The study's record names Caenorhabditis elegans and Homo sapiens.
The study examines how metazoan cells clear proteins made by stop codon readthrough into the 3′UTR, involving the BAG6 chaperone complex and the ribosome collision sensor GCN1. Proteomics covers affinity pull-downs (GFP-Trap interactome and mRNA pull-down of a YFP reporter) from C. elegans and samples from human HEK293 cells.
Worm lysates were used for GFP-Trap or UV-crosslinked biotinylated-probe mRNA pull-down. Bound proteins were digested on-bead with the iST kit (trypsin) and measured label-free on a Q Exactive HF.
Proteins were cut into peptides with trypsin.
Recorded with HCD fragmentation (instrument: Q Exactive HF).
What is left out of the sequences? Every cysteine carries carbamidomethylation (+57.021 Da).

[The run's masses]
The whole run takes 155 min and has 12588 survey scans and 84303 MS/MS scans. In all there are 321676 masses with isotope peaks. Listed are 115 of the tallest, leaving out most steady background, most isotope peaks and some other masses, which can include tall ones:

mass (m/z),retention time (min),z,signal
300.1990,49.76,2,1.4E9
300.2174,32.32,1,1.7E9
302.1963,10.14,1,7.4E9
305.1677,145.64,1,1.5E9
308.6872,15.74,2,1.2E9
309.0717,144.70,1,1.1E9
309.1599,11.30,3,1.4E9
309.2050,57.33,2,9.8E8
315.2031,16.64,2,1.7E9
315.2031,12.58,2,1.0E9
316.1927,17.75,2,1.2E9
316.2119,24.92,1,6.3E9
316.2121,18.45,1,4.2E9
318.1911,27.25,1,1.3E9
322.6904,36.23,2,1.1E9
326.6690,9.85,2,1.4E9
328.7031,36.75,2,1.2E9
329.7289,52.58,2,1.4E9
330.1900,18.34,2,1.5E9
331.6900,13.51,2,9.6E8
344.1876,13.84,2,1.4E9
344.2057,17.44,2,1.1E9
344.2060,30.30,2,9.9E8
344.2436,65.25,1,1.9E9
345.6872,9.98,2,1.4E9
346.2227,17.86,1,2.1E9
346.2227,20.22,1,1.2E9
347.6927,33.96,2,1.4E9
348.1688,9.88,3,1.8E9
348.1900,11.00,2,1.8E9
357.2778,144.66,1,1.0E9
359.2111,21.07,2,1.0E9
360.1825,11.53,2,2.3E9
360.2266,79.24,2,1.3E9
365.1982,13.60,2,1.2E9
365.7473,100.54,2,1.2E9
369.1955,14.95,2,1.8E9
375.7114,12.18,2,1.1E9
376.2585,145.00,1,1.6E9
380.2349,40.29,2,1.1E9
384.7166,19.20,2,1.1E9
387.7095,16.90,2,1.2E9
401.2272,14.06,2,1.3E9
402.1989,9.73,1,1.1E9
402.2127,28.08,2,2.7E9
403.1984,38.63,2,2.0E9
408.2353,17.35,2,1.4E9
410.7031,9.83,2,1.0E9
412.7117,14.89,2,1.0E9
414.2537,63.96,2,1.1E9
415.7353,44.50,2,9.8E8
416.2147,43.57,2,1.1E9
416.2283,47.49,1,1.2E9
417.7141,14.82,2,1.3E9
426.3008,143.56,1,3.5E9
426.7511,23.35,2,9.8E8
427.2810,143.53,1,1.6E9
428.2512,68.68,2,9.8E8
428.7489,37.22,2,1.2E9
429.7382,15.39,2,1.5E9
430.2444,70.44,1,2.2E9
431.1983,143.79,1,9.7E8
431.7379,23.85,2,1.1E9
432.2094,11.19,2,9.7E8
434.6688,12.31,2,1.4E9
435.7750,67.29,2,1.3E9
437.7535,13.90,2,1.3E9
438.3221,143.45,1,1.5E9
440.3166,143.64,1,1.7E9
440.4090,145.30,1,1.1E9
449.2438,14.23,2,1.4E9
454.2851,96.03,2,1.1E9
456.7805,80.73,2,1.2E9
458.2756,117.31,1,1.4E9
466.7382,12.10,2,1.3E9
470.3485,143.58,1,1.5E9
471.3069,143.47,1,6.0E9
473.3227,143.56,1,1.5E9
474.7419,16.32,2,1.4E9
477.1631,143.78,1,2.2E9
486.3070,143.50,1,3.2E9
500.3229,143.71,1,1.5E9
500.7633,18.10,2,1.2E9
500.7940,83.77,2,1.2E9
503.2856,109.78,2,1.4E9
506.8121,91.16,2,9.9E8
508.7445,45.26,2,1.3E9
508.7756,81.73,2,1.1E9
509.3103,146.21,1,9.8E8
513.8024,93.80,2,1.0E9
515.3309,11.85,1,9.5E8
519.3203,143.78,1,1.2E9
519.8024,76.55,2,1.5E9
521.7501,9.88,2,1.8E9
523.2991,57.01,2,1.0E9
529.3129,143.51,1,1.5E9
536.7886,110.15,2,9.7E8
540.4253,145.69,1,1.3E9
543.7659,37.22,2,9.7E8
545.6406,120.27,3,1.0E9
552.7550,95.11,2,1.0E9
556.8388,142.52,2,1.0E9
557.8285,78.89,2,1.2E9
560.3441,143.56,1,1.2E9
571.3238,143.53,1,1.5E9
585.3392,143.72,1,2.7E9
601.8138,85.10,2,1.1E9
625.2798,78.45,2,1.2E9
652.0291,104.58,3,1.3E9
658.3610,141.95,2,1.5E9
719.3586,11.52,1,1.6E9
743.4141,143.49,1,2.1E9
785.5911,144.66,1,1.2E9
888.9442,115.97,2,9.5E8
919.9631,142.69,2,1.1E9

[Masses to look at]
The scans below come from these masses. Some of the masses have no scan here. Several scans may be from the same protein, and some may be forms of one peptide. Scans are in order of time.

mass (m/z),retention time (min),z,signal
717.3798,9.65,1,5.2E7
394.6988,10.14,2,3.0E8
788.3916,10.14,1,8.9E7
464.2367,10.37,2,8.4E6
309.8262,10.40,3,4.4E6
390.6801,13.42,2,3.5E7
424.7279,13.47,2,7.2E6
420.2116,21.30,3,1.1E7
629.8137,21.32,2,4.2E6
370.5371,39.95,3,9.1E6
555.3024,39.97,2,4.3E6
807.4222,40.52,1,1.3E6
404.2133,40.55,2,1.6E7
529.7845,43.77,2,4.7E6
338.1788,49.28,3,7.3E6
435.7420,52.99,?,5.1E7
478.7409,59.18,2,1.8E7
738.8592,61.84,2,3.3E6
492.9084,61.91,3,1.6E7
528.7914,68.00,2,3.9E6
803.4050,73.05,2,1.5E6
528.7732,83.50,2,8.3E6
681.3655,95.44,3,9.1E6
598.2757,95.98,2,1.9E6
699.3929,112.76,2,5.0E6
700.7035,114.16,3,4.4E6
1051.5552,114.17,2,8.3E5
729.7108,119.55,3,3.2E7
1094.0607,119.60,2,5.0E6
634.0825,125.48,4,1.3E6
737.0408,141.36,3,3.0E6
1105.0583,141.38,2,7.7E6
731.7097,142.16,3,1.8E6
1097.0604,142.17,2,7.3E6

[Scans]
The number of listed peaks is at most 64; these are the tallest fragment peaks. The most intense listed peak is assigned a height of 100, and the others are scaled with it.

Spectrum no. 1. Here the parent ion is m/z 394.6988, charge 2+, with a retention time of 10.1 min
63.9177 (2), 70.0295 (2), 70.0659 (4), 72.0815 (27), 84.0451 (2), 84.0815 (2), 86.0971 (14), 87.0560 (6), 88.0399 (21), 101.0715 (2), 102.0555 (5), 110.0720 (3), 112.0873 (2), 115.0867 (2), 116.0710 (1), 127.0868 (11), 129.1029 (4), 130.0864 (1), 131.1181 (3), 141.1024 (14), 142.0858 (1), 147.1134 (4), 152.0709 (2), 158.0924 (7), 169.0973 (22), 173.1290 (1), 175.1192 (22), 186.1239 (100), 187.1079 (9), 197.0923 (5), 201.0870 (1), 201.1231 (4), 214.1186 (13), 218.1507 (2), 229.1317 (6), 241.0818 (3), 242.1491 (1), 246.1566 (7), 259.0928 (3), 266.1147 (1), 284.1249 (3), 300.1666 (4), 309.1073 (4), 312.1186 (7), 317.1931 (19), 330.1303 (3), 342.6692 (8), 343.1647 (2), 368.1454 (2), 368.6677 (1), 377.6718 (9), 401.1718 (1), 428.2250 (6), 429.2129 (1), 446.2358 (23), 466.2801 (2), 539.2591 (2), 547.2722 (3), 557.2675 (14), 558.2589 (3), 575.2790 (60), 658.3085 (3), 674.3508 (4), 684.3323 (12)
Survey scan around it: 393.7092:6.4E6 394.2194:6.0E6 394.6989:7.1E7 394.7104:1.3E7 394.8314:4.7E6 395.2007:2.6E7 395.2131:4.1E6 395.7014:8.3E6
ID: NVEEAAR
Certainty: 99%
Other possibilities: none found
Peak identities: 72.08 (immonium V) | 84.05 (immonium E-H2O) | 87.06 (a1) | 102.06 (immonium E) | 112.09 (immonium R-NH3) | 158.09 (y1-NH3) | 175.12 (y1) | 186.12 (a2) | 197.09 (b2-NH3) | 201.09 (int(EA)) | 214.12 (b2) | 229.13 (y2-NH3) | 241.08 (int(EE-H2O)) | 246.16 (y2) | 259.09 (int(EE)) | 300.17 (y3-NH3) | 312.12 (int(EEA-H2O)) | 317.19 (y3) | 330.13 (int(EEA)) | 343.16 (b3) | 428.23 (y4-H2O) | 429.21 (y4-NH3) | 446.24 (y4) | 557.27 (y5-H2O) | 575.28 (y5) | 674.35 (y6)

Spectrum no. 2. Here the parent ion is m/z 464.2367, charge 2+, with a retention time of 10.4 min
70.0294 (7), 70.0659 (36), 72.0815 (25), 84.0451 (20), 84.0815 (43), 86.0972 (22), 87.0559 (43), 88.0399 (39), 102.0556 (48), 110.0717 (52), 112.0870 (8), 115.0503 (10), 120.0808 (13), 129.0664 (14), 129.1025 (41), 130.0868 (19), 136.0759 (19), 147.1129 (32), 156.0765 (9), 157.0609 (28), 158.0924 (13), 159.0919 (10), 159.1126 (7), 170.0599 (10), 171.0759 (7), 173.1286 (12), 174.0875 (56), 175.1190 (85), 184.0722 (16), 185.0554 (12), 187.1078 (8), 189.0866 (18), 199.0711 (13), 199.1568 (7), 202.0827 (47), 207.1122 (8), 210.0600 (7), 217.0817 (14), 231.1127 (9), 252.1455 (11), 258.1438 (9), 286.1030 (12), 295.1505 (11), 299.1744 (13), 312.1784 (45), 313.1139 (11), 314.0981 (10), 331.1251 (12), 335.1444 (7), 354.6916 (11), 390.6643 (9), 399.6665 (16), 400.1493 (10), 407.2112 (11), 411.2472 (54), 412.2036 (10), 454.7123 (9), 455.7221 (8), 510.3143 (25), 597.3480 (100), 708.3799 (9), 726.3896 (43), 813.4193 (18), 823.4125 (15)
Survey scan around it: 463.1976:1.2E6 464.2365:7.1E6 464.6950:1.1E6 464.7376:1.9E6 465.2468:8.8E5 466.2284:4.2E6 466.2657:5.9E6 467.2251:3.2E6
ID: NSESVVHR
Certainty: 99%
Other possibilities: none found
Peak identities: 72.08 (immonium V) | 84.05 (immonium E-H2O) | 87.06 (a1) | 102.06 (immonium E) | 110.07 (immonium H) | 112.09 (immonium R-NH3) | 158.09 (y1-NH3) | 159.11 (int(SV-CO)) | 174.09 (a2) | 175.12 (y1) | 184.07 (b2-H2O) | 185.06 (b2-NH3) | 187.11 (int(SV)) | 189.09 (int(SE-CO)) | 199.07 (int(SE-H2O)) | 202.08 (b2) | 217.08 (int(SE)) | 295.15 (y2-NH3) | 299.17 (y5(2+)) | 312.18 (y2) | 313.11 (b3-H2O) | 314.10 (b3-NH3) | 331.13 (b3) | 354.69 (y6-H2O(2+)) | 400.15 (b4-H2O) | 407.21 (y7(2+)) | 411.25 (y3) | 455.72 (prec-NH3(2+)) | 510.31 (y4) | 597.35 (y5) | 708.38 (y6-H2O) | 726.39 (y6) | 813.42 (y7)

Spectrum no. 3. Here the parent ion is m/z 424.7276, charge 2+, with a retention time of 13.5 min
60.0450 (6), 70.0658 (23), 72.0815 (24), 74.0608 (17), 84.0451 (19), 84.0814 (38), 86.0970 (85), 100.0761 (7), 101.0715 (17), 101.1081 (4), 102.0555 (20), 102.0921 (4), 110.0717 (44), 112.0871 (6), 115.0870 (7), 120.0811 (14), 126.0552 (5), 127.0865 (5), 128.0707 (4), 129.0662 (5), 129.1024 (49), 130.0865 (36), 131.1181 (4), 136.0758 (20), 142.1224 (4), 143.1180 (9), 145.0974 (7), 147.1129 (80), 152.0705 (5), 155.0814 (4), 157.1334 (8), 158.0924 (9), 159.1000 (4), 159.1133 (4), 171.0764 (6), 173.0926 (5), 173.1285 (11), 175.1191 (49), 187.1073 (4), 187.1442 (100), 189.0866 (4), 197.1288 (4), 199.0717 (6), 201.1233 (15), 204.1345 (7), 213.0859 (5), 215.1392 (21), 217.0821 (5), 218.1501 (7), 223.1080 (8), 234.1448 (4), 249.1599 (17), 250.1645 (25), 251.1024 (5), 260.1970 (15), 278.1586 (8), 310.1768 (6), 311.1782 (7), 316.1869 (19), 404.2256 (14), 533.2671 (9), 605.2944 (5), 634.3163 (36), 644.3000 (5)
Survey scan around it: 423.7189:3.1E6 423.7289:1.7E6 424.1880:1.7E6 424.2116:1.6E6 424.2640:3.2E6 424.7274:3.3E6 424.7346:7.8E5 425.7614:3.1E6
ID: TLTETQR
Certainty: 90%
Other possibilities: none found
Peak identities: 74.06 (a1) | 84.05 (immonium E-H2O) | 86.10 (immonium L/I) | 101.07 (immonium Q) | 102.06 (immonium E) | 112.09 (immonium R-NH3) | 158.09 (y1-NH3) | 175.12 (y1) | 187.14 (a2) | 197.13 (b2-H2O) | 215.14 (b2) | 316.19 (b3) | 404.23 (y3) | 533.27 (y4) | 634.32 (y5)

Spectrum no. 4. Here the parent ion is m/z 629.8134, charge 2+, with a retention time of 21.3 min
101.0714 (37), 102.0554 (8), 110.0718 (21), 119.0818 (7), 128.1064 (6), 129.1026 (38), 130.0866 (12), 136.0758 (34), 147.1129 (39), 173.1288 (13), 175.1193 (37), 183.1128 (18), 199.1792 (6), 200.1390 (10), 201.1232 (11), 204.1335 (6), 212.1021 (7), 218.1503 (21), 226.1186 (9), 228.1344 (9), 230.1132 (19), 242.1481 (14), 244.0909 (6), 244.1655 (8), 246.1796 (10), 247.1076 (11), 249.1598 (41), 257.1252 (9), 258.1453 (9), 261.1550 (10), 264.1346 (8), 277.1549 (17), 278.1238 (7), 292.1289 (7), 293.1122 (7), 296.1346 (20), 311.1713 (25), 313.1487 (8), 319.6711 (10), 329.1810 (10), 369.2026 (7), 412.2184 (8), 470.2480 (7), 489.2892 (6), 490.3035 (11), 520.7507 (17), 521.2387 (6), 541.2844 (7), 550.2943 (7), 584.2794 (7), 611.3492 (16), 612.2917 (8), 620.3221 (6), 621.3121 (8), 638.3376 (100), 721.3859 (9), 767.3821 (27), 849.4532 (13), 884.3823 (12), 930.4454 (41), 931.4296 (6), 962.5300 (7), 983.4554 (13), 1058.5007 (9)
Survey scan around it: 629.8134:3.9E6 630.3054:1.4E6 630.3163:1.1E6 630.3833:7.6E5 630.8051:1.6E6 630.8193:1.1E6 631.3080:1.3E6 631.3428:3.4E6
ID: VTQYEPATGHR
Certainty: 99%
Other possibilities: none found
Peak identities: 101.07 (immonium Q) | 102.06 (immonium E) | 110.07 (immonium H) | 136.08 (immonium Y) | 173.13 (a2) | 175.12 (y1) | 183.11 (b2-H2O) | 201.12 (b2) | 212.10 (int(TQ-H2O)) | 230.11 (int(TQ)) | 264.13 (int(QY-CO)) | 278.12 (int(TGH-H2O)) | 292.13 (int(QY)) | 293.11 (int(YE)) | 296.13 (int(TGH)) | 311.17 (b3-H2O) | 319.67 (y6(2+)) | 329.18 (b3) | 369.20 (y3) | 470.25 (y4) | 520.75 (y9-H2O(2+)) | 521.24 (y9-NH3(2+)) | 541.28 (y5) | 620.32 (y6-H2O) | 621.31 (y6-NH3) | 638.34 (y6) | 767.38 (y7) | 930.45 (y8) | 1058.50 (y9)

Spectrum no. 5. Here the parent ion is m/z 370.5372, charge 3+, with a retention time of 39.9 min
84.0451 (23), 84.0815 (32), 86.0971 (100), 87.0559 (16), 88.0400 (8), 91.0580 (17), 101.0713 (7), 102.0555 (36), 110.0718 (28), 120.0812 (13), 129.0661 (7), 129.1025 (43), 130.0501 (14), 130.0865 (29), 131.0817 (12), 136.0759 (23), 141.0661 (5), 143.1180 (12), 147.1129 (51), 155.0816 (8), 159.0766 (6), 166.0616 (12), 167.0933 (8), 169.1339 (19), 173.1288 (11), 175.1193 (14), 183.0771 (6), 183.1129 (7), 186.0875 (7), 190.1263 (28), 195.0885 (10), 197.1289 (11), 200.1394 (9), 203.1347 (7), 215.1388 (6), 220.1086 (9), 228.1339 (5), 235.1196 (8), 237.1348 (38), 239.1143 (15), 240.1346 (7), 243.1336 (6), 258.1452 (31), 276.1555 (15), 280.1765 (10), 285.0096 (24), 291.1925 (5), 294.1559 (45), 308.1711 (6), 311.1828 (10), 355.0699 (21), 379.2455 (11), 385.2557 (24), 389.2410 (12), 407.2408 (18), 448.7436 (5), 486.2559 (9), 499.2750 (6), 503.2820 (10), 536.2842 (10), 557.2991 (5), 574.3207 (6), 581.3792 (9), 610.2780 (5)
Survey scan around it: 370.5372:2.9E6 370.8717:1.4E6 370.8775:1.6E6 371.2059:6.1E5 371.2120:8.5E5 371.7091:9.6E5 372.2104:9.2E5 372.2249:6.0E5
ID: VHGIEANLEK
Certainty: 99%
Other possibilities: none found
Peak identities: 84.05 (immonium E-H2O) | 84.08 (immonium K-NH3) | 86.10 (immonium L/I) | 87.06 (immonium N) | 102.06 (immonium E) | 110.07 (immonium H) | 129.10 (y1-H2O) | 130.09 (y1-NH3) | 147.11 (y1) | 237.13 (b2) | 258.15 (y2-H2O) | 276.16 (y2) | 294.16 (b3) | 308.17 (int(HGI)) | 379.25 (a4) | 389.24 (y3) | 407.24 (b4) | 486.26 (y4-NH3) | 503.28 (y4) | 536.28 (b5) | 557.30 (y5-NH3) | 574.32 (y5)

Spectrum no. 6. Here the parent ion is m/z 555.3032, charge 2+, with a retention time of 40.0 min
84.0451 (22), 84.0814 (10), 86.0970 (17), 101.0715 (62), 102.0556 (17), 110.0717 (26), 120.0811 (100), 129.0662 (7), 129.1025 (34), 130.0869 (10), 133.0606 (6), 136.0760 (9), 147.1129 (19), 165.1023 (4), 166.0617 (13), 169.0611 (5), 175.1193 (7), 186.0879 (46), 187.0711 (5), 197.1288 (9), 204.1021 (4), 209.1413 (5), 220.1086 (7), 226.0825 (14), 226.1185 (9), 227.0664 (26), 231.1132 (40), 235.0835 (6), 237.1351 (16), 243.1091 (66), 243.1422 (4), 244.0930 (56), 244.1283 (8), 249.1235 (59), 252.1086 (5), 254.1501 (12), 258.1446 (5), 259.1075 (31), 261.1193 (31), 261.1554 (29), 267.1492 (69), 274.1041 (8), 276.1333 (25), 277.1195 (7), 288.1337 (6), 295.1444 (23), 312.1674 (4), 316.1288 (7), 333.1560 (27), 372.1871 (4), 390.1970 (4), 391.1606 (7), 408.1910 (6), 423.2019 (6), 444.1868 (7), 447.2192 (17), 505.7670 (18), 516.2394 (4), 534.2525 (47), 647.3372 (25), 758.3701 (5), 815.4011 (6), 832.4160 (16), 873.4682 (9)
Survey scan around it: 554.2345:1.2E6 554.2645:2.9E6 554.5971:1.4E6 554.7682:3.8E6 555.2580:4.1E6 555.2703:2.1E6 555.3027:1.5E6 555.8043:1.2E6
ID: VHGIEANLEK
Certainty: 90%
Other possibilities: none found
Peak identities: 84.05 (immonium E-H2O) | 84.08 (immonium K-NH3) | 86.10 (immonium L/I) | 102.06 (immonium E) | 110.07 (immonium H) | 129.10 (y1-H2O) | 130.09 (y1-NH3) | 147.11 (y1) | 209.14 (a2) | 237.14 (b2) | 258.14 (y2-H2O) | 505.77 (y9(2+)) | 873.47 (y8)

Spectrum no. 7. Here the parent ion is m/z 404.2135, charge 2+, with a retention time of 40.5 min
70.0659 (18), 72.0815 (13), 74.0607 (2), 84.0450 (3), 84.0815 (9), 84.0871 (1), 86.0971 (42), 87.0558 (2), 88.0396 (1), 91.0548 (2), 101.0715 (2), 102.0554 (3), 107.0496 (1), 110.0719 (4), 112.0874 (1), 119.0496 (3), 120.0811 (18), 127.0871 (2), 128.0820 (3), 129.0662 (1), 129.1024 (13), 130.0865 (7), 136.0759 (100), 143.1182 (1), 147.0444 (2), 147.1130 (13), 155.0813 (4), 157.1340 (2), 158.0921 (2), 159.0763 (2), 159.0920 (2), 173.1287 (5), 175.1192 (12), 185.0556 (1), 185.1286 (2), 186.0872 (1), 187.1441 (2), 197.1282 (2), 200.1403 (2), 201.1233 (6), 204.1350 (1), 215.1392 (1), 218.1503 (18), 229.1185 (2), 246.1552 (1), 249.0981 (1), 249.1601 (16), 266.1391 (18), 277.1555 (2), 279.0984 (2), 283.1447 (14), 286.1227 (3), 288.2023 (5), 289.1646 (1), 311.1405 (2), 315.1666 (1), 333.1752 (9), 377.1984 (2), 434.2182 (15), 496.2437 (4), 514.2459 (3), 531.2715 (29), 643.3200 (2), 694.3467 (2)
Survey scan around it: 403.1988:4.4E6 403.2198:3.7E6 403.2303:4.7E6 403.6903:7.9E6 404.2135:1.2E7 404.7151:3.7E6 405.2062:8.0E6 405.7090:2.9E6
ID: IYPGMAR
Certainty: 99%
Other possibilities: none found
Peak identities: 70.07 (immonium P) | 86.10 (immonium L/I) | 112.09 (immonium R-NH3) | 127.09 (int(PG-CO)) | 136.08 (immonium Y) | 155.08 (int(PG)) | 158.09 (y1-NH3) | 175.12 (y1) | 246.16 (y2) | 249.16 (a2) | 266.14 (y5(2+)) | 277.16 (b2) | 286.12 (int(PGM)) | 377.20 (y3) | 434.22 (y4) | 514.25 (y5-NH3) | 531.27 (y5)

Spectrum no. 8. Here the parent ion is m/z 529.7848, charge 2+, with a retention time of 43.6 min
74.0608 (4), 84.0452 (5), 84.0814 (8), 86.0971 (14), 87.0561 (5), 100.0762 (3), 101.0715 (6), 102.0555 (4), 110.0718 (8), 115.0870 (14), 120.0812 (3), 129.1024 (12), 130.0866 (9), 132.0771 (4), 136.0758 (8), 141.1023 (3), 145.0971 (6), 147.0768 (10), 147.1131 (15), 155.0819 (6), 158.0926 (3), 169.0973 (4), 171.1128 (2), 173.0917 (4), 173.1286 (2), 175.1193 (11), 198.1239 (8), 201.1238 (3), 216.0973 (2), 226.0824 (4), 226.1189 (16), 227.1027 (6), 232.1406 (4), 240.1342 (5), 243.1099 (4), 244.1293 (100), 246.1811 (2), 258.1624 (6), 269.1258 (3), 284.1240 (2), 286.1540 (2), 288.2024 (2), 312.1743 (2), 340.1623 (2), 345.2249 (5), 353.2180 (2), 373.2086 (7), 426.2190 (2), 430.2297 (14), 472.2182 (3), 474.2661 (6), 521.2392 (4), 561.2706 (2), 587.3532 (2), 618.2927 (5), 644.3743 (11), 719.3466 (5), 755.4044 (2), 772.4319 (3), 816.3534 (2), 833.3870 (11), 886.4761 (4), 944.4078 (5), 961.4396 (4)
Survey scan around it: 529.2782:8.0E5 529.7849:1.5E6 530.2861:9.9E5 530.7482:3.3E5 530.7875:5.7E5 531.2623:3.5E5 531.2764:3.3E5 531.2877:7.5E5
ID: ATNQGLEIGR
Certainty: 99%
Other possibilities: none found
Peak identities: 74.06 (immonium T) | 84.05 (immonium E-H2O) | 86.10 (immonium L/I) | 87.06 (immonium N) | 101.07 (immonium Q) | 102.06 (immonium E) | 145.10 (a2) | 155.08 (b2-H2O) | 158.09 (y1-NH3) | 173.09 (b2) | 175.12 (y1) | 232.14 (y2) | 269.13 (b3-H2O) | 345.22 (y3) | 472.22 (b5) | 474.27 (y4) | 587.35 (y5) | 644.37 (y6) | 755.40 (y7-NH3) | 772.43 (y7) | 886.48 (y8)

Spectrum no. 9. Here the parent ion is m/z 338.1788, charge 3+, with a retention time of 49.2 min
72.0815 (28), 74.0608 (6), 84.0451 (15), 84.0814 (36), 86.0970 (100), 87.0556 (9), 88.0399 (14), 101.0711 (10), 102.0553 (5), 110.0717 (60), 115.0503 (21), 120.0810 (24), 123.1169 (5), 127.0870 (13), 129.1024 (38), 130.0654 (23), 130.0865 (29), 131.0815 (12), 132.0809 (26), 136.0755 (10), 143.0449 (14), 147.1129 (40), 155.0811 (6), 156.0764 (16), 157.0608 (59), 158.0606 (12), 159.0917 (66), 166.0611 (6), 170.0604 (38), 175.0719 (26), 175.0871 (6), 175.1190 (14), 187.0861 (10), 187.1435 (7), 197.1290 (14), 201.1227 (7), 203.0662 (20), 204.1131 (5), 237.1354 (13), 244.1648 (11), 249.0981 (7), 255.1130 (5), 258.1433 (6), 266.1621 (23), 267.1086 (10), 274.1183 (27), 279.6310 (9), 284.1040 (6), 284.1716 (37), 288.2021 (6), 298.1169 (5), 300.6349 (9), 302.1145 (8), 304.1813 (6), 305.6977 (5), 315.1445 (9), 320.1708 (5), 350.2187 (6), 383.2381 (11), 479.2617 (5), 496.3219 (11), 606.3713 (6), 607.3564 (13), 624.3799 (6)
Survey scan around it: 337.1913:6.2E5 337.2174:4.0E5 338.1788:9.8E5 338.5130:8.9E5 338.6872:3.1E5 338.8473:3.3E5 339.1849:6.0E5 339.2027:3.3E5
ID: SDWQLVHK
Certainty: 95%
Other possibilities: none found
Peak identities: 72.08 (immonium V) | 74.06 (y1(2+)) | 84.05 (immonium Q-NH3) | 84.08 (immonium K-NH3) | 86.10 (immonium L/I) | 88.04 (immonium D) | 101.07 (immonium Q) | 110.07 (immonium H) | 129.10 (y1-H2O) | 130.09 (y1-NH3) | 147.11 (y1) | 159.09 (immonium W) | 175.07 (a2) | 203.07 (b2) | 237.14 (int(VH)) | 266.16 (y2-H2O) | 274.12 (int(DW-CO)) | 284.17 (y2) | 302.11 (int(DW)) | 304.18 (y5-NH3(2+)) | 315.14 (int(WQ)) | 350.22 (int(LVH)) | 383.24 (y3) | 496.32 (y4) | 607.36 (y5-NH3) | 624.38 (y5)

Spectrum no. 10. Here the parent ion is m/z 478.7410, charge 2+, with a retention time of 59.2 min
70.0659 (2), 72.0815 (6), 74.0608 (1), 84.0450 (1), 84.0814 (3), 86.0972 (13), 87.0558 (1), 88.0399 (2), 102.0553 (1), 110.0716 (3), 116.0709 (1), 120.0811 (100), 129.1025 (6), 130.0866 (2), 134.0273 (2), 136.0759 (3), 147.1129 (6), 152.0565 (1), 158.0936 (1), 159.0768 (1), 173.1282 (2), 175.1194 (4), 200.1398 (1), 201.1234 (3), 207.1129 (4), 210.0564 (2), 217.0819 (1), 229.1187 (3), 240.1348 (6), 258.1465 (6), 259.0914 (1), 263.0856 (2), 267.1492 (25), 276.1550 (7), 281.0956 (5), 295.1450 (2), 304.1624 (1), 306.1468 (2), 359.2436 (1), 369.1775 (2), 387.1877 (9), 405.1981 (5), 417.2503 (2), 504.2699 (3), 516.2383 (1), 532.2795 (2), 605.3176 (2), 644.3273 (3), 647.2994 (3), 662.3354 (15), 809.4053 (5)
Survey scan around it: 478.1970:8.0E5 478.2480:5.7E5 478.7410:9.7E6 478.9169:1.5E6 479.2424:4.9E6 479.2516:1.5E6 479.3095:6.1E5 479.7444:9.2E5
ID: FFGTVEEK
Certainty: 99%
Other possibilities: none found
Peak identities: 72.08 (immonium V) | 74.06 (immonium T) | 84.05 (immonium E-H2O) | 84.08 (immonium K-NH3) | 102.06 (immonium E) | 120.08 (immonium F) | 129.10 (y1-H2O) | 130.09 (y1-NH3) | 147.11 (y1) | 159.08 (int(GT)) | 173.13 (int(TV-CO)) | 201.12 (int(TV)) | 229.12 (int(VE)) | 258.15 (y2-H2O) | 259.09 (int(EE)) | 267.15 (a2) | 276.16 (y2) | 295.15 (b2) | 306.15 (int(FGT)) | 387.19 (y3-H2O) | 405.20 (y3) | 504.27 (y4) | 605.32 (y5) | 644.33 (y6-H2O) | 662.34 (y6) | 809.41 (y7)

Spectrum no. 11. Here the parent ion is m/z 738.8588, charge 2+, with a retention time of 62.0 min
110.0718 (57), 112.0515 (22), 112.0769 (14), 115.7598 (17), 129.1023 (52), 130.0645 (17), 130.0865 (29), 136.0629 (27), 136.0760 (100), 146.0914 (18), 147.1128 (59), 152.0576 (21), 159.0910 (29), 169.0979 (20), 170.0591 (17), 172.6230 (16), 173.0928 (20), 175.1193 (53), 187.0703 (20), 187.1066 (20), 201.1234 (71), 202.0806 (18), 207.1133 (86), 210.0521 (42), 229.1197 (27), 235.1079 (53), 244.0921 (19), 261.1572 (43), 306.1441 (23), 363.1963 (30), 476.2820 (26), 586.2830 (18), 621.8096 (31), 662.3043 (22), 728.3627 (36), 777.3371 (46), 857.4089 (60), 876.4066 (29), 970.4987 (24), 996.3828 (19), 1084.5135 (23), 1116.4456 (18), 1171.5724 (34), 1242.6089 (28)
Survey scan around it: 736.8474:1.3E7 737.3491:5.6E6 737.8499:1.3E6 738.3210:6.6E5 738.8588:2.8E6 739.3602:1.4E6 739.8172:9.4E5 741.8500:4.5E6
ID: AYASNIEHDISTR
Certainty: 99%
Other possibilities: none found
Peak identities: 110.07 (immonium H) | 136.08 (immonium Y) | 175.12 (y1) | 201.12 (int(IS)) | 202.08 (int(SN)) | 207.11 (a2) | 229.12 (int(DI)) | 235.11 (b2) | 306.14 (b3) | 363.20 (y3) | 476.28 (y4) | 586.28 (y10(2+)) | 621.81 (y11(2+)) | 728.36 (y6) | 857.41 (y7) | 970.50 (y8) | 1171.57 (y10) | 1242.61 (y11)

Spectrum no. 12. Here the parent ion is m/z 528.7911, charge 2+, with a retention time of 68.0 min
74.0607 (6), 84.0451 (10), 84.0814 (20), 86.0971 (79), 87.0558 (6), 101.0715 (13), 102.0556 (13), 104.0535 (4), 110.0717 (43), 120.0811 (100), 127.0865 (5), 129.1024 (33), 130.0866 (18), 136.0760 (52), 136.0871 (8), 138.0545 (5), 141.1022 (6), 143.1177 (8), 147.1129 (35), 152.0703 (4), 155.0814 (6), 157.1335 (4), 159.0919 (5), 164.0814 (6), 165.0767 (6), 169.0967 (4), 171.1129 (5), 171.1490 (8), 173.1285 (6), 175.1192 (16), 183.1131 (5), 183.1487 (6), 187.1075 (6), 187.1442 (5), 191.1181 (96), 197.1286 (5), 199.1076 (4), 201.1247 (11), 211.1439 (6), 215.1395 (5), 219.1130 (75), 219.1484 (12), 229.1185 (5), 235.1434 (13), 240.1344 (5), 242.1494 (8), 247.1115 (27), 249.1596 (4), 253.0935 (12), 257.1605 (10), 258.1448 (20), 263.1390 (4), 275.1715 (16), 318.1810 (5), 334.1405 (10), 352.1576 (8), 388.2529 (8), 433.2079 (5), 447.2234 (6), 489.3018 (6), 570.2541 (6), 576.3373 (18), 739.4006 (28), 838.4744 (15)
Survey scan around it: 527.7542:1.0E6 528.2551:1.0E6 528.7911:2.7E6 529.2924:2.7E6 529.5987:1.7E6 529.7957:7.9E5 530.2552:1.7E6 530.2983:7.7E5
ID: AFVYSTIQK
Certainty: 99%
Other possibilities: none found
Peak identities: 74.06 (immonium T) | 84.05 (immonium Q-NH3) | 84.08 (immonium K-NH3) | 86.10 (immonium L/I) | 101.07 (immonium Q) | 120.08 (immonium F) | 129.10 (y1-H2O) | 130.09 (y1-NH3) | 136.08 (immonium Y) | 147.11 (y1) | 187.14 (int(TI-CO)) | 191.12 (a2) | 197.13 (int(TI-H2O)) | 215.14 (int(TI)) | 219.11 (b2) | 235.14 (int(VY-CO)) | 242.15 (int(IQ)) | 257.16 (y2-H2O) | 258.14 (y2-NH3) | 263.14 (int(VY)) | 275.17 (y2) | 318.18 (b3) | 388.25 (y3) | 489.30 (y4) | 576.34 (y5) | 739.40 (y6) | 838.47 (y7)

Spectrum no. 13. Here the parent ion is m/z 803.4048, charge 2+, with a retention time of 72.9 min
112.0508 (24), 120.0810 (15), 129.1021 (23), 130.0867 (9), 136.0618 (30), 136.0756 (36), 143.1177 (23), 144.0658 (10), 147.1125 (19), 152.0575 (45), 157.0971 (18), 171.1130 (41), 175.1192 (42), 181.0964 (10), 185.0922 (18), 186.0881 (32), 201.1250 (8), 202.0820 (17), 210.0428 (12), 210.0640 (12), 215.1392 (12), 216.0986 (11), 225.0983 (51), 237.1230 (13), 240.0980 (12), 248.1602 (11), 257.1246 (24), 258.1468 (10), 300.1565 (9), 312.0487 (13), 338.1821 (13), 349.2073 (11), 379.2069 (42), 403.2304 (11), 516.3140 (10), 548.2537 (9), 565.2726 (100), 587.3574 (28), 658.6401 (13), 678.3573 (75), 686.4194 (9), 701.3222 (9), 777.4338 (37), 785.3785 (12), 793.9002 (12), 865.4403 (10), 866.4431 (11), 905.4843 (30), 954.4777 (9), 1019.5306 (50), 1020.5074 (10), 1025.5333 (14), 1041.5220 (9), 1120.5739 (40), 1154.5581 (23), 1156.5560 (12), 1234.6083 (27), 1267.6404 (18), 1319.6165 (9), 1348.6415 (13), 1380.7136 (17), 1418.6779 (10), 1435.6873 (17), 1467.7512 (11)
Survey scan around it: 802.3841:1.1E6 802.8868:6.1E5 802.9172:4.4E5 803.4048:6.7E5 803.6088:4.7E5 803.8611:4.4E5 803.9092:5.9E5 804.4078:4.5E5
ID: VASNNTNQVIGEGFR
Certainty: 99%
Other possibilities: none found
Peak identities: 120.08 (immonium F) | 143.12 (a2) | 171.11 (b2) | 175.12 (y1) | 202.08 (int(SN)) | 216.10 (int(NT)) | 258.15 (b3) | 300.16 (int(IGE)) | 379.21 (y3) | 548.25 (y5-NH3) | 565.27 (y5) | 678.36 (y6) | 701.32 (b7) | 777.43 (y7) | 905.48 (y8) | 1019.53 (y9) | 1041.52 (b10) | 1120.57 (y10) | 1234.61 (y11) | 1348.64 (y12) | 1418.68 (y13-NH3) | 1435.69 (y13)

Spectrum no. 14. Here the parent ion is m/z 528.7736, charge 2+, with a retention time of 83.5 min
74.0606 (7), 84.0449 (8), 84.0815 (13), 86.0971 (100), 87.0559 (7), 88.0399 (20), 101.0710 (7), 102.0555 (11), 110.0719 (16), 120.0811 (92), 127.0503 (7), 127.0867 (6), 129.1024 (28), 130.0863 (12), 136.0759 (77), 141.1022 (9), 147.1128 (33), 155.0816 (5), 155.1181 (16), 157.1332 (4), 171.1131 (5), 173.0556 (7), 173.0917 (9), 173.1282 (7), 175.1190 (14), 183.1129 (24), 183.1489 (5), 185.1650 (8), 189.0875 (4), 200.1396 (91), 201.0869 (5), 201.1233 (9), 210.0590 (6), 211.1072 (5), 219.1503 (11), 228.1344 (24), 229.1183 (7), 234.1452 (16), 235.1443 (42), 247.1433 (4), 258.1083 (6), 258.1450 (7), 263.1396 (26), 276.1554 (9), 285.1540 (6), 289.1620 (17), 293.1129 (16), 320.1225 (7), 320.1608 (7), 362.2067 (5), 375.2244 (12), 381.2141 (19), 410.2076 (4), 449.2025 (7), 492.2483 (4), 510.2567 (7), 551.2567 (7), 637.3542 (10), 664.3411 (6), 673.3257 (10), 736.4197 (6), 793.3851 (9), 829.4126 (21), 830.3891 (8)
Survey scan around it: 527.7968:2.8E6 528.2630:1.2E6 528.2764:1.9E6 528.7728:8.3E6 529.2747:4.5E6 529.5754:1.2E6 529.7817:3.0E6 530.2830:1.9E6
ID: NLGVYEFSK
Certainty: 99%
Other possibilities: none found
Peak identities: 84.04 (immonium E-H2O) | 84.08 (immonium K-NH3) | 86.10 (immonium L/I) | 87.06 (a1) | 102.06 (immonium E) | 120.08 (immonium F) | 129.10 (y1-H2O) | 130.09 (y1-NH3) | 136.08 (immonium Y) | 147.11 (y1) | 171.11 (int(LG)) | 200.14 (a2) | 211.11 (b2-NH3) | 228.13 (b2) | 234.15 (y2) | 235.14 (int(VY-CO)) | 263.14 (int(VY)) | 285.15 (b3) | 293.11 (int(YE)) | 320.16 (int(GVY)) | 381.21 (y3) | 449.20 (int(GVYE)) | 492.25 (y4-H2O) | 510.26 (y4) | 673.33 (y5) | 829.41 (y7)

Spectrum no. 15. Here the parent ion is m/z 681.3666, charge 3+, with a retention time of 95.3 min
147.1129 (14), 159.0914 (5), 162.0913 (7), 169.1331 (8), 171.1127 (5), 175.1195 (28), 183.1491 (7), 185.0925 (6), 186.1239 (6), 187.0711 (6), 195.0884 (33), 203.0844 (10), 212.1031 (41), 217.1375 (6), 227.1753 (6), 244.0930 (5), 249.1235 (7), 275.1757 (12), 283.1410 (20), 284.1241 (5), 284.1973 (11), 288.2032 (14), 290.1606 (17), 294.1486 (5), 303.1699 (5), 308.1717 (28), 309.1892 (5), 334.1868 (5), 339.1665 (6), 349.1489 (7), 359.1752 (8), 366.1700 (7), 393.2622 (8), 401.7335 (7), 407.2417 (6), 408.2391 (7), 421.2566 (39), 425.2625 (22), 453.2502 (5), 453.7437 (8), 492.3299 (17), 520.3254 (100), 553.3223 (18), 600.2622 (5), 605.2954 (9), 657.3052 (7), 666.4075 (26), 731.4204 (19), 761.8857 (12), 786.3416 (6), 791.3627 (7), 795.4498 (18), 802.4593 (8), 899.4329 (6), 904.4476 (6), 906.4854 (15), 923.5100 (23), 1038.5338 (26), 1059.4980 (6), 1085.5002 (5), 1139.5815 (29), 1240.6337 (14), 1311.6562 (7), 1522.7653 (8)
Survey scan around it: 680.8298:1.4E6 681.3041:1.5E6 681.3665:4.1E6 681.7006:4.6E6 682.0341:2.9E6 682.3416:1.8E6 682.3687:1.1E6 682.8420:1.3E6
ID: HGLLVPNATTDQELQHLR
Certainty: 99%
Other possibilities: none found
Peak identities: 171.11 (int(GL)) | 175.12 (y1) | 195.09 (b2) | 212.10 (int(PN)) | 227.18 (int(LL)) | 244.09 (int(DQ)) | 283.14 (int(PNA)) | 284.20 (int(GLL)) | 288.20 (y2) | 290.16 (b3-H2O) | 308.17 (b3) | 309.19 (b6(2+)) | 393.26 (a4) | 401.73 (b8(2+)) | 408.24 (y3-NH3) | 421.26 (b4) | 425.26 (y3) | 453.25 (y7-H2O(2+)) | 453.74 (y7-NH3(2+)) | 492.33 (a5) | 520.33 (b5) | 553.32 (y4) | 600.26 (int(PNATTD)) | 666.41 (y5) | 731.42 (b7) | 761.89 (y13(2+)) | 795.45 (y6) | 802.46 (b8) | 906.49 (y7-NH3) | 923.51 (y7) | 1038.53 (y8) | 1139.58 (y9) | 1240.63 (y10) | 1311.66 (y11) | 1522.77 (y13)

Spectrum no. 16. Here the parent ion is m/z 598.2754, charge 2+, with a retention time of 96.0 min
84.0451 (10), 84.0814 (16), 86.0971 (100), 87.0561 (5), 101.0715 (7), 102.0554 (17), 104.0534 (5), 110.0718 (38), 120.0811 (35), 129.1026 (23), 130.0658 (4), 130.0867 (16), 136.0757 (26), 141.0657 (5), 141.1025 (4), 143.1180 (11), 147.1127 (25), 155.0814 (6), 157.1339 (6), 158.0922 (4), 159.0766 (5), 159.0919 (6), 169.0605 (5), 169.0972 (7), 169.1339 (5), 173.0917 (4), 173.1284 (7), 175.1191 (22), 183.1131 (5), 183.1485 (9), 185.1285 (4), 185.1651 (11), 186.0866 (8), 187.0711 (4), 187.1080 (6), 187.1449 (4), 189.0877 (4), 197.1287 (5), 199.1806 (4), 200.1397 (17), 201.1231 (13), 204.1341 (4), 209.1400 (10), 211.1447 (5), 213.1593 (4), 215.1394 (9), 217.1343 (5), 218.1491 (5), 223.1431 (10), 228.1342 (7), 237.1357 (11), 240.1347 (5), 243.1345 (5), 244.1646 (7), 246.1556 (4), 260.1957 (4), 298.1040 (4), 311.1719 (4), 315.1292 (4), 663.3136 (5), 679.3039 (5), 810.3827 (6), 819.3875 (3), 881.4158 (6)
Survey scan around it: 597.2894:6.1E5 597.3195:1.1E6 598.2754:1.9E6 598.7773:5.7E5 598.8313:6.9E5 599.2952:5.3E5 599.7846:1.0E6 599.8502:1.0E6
ID: ANEAFDELMR
Certainty: 99%
Other possibilities: none found
Peak identities: 84.05 (immonium E-H2O) | 86.10 (immonium L/I) | 87.06 (immonium N) | 102.06 (immonium E) | 104.05 (immonium M) | 120.08 (immonium F) | 158.09 (a2) | 169.06 (b2-NH3) | 175.12 (y1) | 186.09 (b2) | 298.10 (b3-NH3) | 315.13 (b3) | 663.31 (y5) | 810.38 (y6) | 881.42 (y7)

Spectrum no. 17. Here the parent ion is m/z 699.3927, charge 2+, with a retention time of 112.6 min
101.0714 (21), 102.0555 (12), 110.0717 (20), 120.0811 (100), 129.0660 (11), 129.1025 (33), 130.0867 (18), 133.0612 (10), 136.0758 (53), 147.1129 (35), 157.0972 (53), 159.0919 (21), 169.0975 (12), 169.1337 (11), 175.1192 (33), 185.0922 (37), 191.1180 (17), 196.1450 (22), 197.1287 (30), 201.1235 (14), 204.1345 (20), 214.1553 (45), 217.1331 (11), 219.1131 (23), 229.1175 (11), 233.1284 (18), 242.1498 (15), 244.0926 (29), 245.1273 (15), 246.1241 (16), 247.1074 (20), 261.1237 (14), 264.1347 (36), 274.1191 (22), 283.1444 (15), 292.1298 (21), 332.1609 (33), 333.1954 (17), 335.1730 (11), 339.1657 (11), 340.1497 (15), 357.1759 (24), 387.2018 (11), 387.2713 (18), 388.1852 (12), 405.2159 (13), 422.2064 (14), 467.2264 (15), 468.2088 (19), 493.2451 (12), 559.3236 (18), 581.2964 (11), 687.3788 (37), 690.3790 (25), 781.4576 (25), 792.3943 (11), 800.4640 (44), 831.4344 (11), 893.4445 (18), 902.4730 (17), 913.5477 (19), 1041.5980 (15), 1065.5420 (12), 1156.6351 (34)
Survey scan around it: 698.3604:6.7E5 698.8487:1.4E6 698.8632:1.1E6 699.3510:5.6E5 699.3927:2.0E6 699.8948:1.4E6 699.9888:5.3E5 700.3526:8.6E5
ID: QIDQLIQGDVIR
Certainty: 99%
Other possibilities: none found
Peak identities: 101.07 (a1) | 175.12 (y1) | 214.16 (a2) | 242.15 (b2) | 339.17 (b3-H2O) | 340.15 (b3-NH3) | 357.18 (b3) | 387.27 (y3) | 467.23 (b4-H2O) | 468.21 (b4-NH3) | 559.32 (y5) | 581.30 (b5-NH3) | 687.38 (y6) | 800.46 (y7) | 913.55 (y8) | 1041.60 (y9) | 1156.64 (y10)
Probably co-isolated: QYIVTAVEASMGK [z=2] - 147.11 (y1) | 204.13 (y2) | 292.13 (b2) | 335.17 (y3) | 405.22 (b3) | 422.21 (y4) | 493.25 (y5) | 792.39 (y8) | 893.44 (y9)

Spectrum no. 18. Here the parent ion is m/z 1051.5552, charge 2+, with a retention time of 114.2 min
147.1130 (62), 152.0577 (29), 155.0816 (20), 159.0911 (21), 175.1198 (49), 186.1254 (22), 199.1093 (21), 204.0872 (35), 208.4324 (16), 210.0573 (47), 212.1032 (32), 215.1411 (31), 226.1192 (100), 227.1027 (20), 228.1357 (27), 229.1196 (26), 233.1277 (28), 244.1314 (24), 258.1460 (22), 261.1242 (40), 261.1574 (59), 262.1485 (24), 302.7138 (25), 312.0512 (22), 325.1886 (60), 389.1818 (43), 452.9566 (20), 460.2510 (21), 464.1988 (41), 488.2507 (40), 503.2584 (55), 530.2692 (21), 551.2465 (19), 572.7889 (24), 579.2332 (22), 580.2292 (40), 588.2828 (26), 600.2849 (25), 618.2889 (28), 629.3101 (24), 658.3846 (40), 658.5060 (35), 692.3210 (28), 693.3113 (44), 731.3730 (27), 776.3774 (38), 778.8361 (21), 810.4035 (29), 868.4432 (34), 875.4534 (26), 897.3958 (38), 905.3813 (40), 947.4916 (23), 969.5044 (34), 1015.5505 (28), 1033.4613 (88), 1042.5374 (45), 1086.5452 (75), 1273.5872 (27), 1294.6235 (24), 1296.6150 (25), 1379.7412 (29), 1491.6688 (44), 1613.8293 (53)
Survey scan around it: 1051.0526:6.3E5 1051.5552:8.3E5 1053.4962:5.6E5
ID: YPQVYAN[Deamidated]HLGIIIDNQNK with an M+1 precursor
Certainty: 70%
Other possibilities: YPQVYANHLGIIIDNQNK with an M+2 precursor (prob. 20%)
A deamidated peptide is hard to tell from a heavier isotope of the unmodified one.
Peak identities for the first candidate: 147.11 (y1) | 233.13 (a2) | 244.13 (y2-NH3) | 261.12 (b2) | 261.16 (y2) | 325.19 (int(PQV)) | 389.18 (b3) | 488.25 (b4) | 503.26 (y4) | 600.28 (y5-H2O) | 618.29 (y5) | 629.31 (b11(2+)) | 731.37 (y6) | 969.50 (y17(2+)) | 1042.54 (prec-NH3(2+)) | 1379.74 (y12) | 1613.83 (y14)

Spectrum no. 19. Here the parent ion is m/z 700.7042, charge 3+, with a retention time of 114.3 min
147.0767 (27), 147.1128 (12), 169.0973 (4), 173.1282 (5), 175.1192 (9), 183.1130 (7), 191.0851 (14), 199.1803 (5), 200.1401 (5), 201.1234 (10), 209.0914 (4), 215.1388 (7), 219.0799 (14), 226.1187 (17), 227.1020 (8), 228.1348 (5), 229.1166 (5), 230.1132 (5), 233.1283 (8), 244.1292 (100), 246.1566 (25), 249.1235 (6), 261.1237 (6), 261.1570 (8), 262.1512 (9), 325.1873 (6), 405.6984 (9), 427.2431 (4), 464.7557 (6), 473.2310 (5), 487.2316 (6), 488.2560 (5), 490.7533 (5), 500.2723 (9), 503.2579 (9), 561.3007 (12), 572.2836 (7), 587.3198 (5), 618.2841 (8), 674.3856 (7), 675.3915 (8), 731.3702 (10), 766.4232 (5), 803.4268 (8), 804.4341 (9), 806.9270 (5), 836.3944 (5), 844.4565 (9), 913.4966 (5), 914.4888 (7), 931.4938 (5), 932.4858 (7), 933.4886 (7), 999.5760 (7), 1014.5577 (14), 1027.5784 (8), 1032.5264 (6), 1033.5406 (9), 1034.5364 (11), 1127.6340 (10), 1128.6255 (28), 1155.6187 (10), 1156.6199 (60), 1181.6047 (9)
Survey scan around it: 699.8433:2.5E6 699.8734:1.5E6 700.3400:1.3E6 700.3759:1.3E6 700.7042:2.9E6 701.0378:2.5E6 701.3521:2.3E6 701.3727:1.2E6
ID: YPQVYANHLGIIIDNQNK
Certainty: 99%
Other possibilities: none found
Peak identities: 147.11 (y1) | 233.13 (a2) | 244.13 (y2-NH3) | 261.12 (b2) | 261.16 (y2) | 325.19 (int(PQV)) | 487.23 (b8(2+)) | 488.26 (b4) | 503.26 (y4) | 572.28 (b10(2+)) | 618.28 (y5) | 731.37 (y6) | 806.93 (y14(2+)) | 836.39 (b7) | 844.46 (y7) | 1014.56 (y9) | 1127.63 (y10)
Probably co-isolated: SMFTQEISLDAR [z=2] - 175.12 (y1) | 219.08 (b2) | 246.16 (y2) | 561.30 (y5) | 674.39 (y6) | 803.43 (y7) | 1032.53 (y9)

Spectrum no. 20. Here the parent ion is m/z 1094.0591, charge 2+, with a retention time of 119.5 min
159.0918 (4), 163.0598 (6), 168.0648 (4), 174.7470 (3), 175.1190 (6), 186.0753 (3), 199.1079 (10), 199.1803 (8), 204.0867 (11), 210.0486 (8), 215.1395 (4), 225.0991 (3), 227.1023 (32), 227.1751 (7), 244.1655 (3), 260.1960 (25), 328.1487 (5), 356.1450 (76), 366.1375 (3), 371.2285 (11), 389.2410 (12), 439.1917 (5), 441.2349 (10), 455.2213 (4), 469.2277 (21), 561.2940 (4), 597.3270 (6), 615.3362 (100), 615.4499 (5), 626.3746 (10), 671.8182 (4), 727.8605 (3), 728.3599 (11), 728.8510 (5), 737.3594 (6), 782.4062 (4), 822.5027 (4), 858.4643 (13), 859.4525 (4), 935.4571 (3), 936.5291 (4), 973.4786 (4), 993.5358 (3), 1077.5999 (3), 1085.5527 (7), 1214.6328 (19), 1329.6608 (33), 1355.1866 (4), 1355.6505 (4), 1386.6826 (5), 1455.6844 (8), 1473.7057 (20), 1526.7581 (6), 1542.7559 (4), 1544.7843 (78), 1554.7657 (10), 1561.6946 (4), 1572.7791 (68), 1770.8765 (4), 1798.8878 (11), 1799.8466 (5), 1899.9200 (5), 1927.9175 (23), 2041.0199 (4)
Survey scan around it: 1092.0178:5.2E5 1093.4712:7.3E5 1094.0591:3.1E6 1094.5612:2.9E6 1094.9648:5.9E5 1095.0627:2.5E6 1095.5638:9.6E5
ID: LIGWRPVNYDDGSVPEEIK
Certainty: 99%
Other possibilities: none found
Peak identities: 159.09 (immonium W) | 199.11 (int(PE-CO)) | 199.18 (a2) | 227.10 (int(PE)) | 227.18 (b2) | 260.20 (y2) | 356.15 (int(PEE)) | 371.23 (y3-H2O) | 389.24 (y3) | 469.23 (int(PEEI)) | 597.33 (y5-H2O) | 615.34 (y5) | 626.37 (b5) | 728.36 (b13-H2O(2+)) | 728.85 (b13-NH3(2+)) | 737.36 (b13(2+)) | 822.50 (b7) | 858.46 (y8) | 936.53 (b8) | 973.48 (y9) | 1085.55 (prec-NH3(2+)) | 1214.63 (b10) | 1329.66 (b11) | 1386.68 (b12) | 1455.68 (b13-H2O) | 1473.71 (b13) | 1544.78 (a14) | 1554.77 (b14-H2O) | 1572.78 (b14) | 1770.88 (a16) | 1798.89 (b16) | 1899.92 (a17) | 1927.92 (b17) | 2041.02 (b18)

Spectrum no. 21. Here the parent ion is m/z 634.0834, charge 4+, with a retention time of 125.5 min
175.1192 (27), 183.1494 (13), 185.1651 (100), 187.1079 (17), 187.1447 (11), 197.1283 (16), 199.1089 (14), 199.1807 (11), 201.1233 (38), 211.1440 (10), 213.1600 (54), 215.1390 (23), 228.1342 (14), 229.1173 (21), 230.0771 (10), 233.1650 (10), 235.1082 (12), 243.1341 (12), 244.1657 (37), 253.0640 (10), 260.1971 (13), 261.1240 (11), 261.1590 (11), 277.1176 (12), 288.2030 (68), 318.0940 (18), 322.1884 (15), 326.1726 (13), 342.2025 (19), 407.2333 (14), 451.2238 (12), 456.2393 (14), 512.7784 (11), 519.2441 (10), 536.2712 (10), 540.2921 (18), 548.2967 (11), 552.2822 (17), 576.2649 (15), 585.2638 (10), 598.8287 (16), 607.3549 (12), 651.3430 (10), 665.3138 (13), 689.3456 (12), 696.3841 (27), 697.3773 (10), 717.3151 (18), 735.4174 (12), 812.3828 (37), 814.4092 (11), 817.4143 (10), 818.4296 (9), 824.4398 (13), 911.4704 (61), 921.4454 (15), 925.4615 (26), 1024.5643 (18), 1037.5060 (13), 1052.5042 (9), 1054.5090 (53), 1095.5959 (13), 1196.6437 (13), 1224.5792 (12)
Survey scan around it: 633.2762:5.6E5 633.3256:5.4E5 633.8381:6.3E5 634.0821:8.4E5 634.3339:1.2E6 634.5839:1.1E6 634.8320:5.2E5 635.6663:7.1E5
ID: TAIAHLQTASDDITAISQGVHDIR
Certainty: 98%
Other possibilities: none found
Peak identities: 175.12 (y1) | 288.20 (y2) | 318.09 (int(SDD)) | 322.19 (int(IAH)) | 456.24 (y8(2+)) | 512.78 (y9(2+)) | 540.29 (y4) | 548.30 (y10(2+)) | 598.83 (y11(2+)) | 607.35 (b6) | 696.38 (y6) | 735.42 (b7) | 824.44 (y7) | 911.47 (y8) | 1024.56 (y9) | 1095.60 (y10) | 1196.64 (y11) | 1224.58 (b12)

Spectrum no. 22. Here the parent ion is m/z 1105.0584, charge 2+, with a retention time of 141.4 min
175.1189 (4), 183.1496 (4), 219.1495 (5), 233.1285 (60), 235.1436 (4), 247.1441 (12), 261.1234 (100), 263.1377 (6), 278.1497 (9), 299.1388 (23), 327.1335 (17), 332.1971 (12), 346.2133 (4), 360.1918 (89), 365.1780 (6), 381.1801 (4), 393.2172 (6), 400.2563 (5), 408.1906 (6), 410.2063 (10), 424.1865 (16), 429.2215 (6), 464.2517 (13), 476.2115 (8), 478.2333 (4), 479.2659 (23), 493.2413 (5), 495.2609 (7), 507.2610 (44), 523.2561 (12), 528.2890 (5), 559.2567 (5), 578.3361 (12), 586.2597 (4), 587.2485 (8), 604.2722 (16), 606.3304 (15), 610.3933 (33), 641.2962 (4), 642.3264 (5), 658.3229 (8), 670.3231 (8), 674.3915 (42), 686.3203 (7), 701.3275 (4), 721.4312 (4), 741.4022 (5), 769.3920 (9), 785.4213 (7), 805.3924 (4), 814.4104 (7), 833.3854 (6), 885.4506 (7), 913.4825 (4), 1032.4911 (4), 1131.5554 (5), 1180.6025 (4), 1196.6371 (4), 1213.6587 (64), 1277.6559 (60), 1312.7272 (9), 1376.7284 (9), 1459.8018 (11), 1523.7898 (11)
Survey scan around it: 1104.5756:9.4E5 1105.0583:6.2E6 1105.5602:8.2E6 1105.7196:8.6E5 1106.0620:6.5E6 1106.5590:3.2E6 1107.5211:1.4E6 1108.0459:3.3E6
ID: YYPYVFVPSYQQPIAM[Oxidation]VK
Certainty: 99%
Other possibilities: none found
Peak identities: 299.14 (a2) | 327.13 (b2) | 346.21 (int(VFV)) | 360.19 (int(PYV)) | 393.22 (y3) | 400.26 (y4-CH4SO) | 410.21 (int(YVF)) | 424.19 (b3) | 464.25 (y4) | 476.21 (int(PSYQ)) | 507.26 (int(PYVF)) | 523.26 (int(YPYV)) | 559.26 (a4) | 587.25 (b4) | 604.27 (int(PSYQQ)) | 606.33 (int(PYVFV)) | 610.39 (y6-CH4SO) | 658.32 (a5) | 674.39 (y6) | 686.32 (b5) | 701.33 (int(PSYQQP)) | 785.42 (y7-NH3) | 805.39 (a6) | 833.39 (b6) | 913.48 (y8-NH3) | 1180.60 (y10) | 1213.66 (y11-CH4SO) | 1277.66 (y11) | 1312.73 (y12-CH4SO) | 1376.73 (y12) | 1459.80 (y13-CH4SO) | 1523.79 (y13)

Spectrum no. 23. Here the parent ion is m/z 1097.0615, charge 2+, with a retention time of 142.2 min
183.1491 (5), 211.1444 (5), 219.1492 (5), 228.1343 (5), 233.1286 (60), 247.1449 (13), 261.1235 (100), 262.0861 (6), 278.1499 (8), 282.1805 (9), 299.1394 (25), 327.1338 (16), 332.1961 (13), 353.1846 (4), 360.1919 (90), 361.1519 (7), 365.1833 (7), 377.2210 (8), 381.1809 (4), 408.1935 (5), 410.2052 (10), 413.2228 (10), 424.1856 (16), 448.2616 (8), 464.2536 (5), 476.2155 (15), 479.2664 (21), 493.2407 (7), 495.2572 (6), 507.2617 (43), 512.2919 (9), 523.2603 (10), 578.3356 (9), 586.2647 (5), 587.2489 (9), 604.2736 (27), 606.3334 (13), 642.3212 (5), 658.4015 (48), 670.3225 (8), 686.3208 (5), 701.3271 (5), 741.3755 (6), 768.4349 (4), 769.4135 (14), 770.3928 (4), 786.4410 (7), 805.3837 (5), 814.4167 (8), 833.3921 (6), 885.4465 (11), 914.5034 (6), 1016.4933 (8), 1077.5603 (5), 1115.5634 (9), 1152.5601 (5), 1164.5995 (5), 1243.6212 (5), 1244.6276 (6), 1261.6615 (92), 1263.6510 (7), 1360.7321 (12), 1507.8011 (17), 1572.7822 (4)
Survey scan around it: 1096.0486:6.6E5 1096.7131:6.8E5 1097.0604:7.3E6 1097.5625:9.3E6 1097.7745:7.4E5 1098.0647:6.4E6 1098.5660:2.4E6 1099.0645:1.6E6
Relative to scan 22, the neutral mass is about 15.99 Da lighter. Recurring here: scan 22's b2, b3, b4, b5 and b6. Shifted by that mass: that scan's y3 to 377.22, y4 to 448.26, y6 to 658.40, y10 to 1164.60, y11 to 1261.66.
ID: YYPYVFVPSYQQPIAMVK
Certainty: 99%
Other possibilities: none found
Peak identities: 183.15 (int(PI-CO)) | 211.14 (int(PI)) | 219.15 (int(VF-CO)) | 233.13 (int(YP-CO)) | 247.14 (int(VF)) | 261.12 (int(YP)) | 282.18 (int(PIA)) | 299.14 (a2) | 327.13 (b2) | 360.19 (y3-NH3) | 377.22 (y3) | 410.21 (int(YVF)) | 413.22 (int(PIAM)) | 424.19 (b3) | 448.26 (y4) | 476.22 (int(PSYQ)) | 507.26 (int(PYVF)) | 512.29 (int(PIAMV)) | 587.25 (b4) | 604.27 (int(PSYQQ)) | 658.40 (y6) | 686.32 (b5) | 701.33 (int(PSYQQP)) | 769.41 (y7-NH3) | 786.44 (y7) | 833.39 (b6) | 914.50 (y8) | 1077.56 (y9) | 1164.60 (y10) | 1244.63 (y11-NH3) | 1261.66 (y11) | 1360.73 (y12) | 1507.80 (y13)

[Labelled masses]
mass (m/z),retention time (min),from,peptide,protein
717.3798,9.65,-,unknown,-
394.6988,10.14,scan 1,NVEEAAR,rhr-1
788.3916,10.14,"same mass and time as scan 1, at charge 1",NVEEAAR,rhr-1
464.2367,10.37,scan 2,NSESVVHR,mrpl-28
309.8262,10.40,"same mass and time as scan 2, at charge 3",NSESVVHR,mrpl-28
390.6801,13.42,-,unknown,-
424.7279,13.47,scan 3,TLTETQR,Fucose-specific lectin (Q20675)
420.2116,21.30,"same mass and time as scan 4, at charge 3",VTQYEPATGHR,Restriction endonuclease (Q20990)
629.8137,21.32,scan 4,VTQYEPATGHR,Restriction endonuclease (Q20990)
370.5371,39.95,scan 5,VHGIEANLEK,Restriction endonuclease (Q20990)
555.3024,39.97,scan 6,VHGIEANLEK,Restriction endonuclease (Q20990)
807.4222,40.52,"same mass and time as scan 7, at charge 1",IYPGMAR,rhr-1
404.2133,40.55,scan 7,IYPGMAR,rhr-1
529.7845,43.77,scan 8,ATNQGLEIGR,Restriction endonuclease (Q20990)
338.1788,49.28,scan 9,SDWQLVHK,mrps-34
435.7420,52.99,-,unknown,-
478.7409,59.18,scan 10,FFGTVEEK,Restriction endonuclease (Q20990)
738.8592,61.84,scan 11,AYASNIEHDISTR,nkb-3
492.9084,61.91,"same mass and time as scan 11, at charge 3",AYASNIEHDISTR,nkb-3
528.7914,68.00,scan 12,AFVYSTIQK,Restriction endonuclease (Q20990)
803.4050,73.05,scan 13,VASNNTNQVIGEGFR,Restriction endonuclease (Q20990)
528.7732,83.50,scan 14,NLGVYEFSK,mrps-34
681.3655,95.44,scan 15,HGLLVPNATTDQELQHLR,eif-6
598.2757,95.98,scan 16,ANEAFDELMR,Elongation factor-like 1 (O17944)
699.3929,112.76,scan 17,QIDQLIQGDVIR,Restriction endonuclease (Q20990)
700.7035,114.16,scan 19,YPQVYANHLGIIIDNQNK,Restriction endonuclease (Q20990)
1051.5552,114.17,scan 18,YPQVYAN[Deamidated]HLGIIIDNQNK with an M+1 precursor (uncertain),Restriction endonuclease (Q20990)
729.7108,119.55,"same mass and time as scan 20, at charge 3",LIGWRPVNYDDGSVPEEIK,nkb-3
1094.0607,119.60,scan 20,LIGWRPVNYDDGSVPEEIK,nkb-3
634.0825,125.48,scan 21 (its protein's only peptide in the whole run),TAIAHLQTASDDITAISQGVHDIR,sec-6 (rests on one peptide)
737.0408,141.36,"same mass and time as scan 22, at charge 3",YYPYVFVPSYQQPIAM[Oxidation]VK,nkb-3
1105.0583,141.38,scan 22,YYPYVFVPSYQQPIAM[Oxidation]VK,nkb-3
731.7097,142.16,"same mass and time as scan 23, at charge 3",YYPYVFVPSYQQPIAMVK,nkb-3
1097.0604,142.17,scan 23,YYPYVFVPSYQQPIAMVK,nkb-3

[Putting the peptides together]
- Scans 1 and 7: 2 peptides of Ammonium transporter AmtB-like domain-containing protein (rhr-1, Q22947). These scans cover residues 42-48 and 366-372 of its 463 residues.
- Scans 4, 5, 6, 8, 10, 12, 13, 17, 18 and 19: 8 peptides of Restriction endonuclease (CELE_F58F9.3, Q20990). These scans cover residues 84-93, 111-120, 141-148, 156-170, 182-190, 244-255, 264-274 and 276-293 of its 322 residues.
- Scans 9 and 14: 2 peptides of Mitochondrial Ribosomal Protein, Small (mrps-34, Q21601). These scans cover residues 81-89 and 94-101 of its 228 residues.
- Scans 11, 20, 22 and 23: 3 peptides of Probable sodium/potassium-transporting ATPase subunit beta-3 (nkb-3, Q9XUY5). These scans cover residues 195-213, 251-268 and 284-296 of its 317 residues.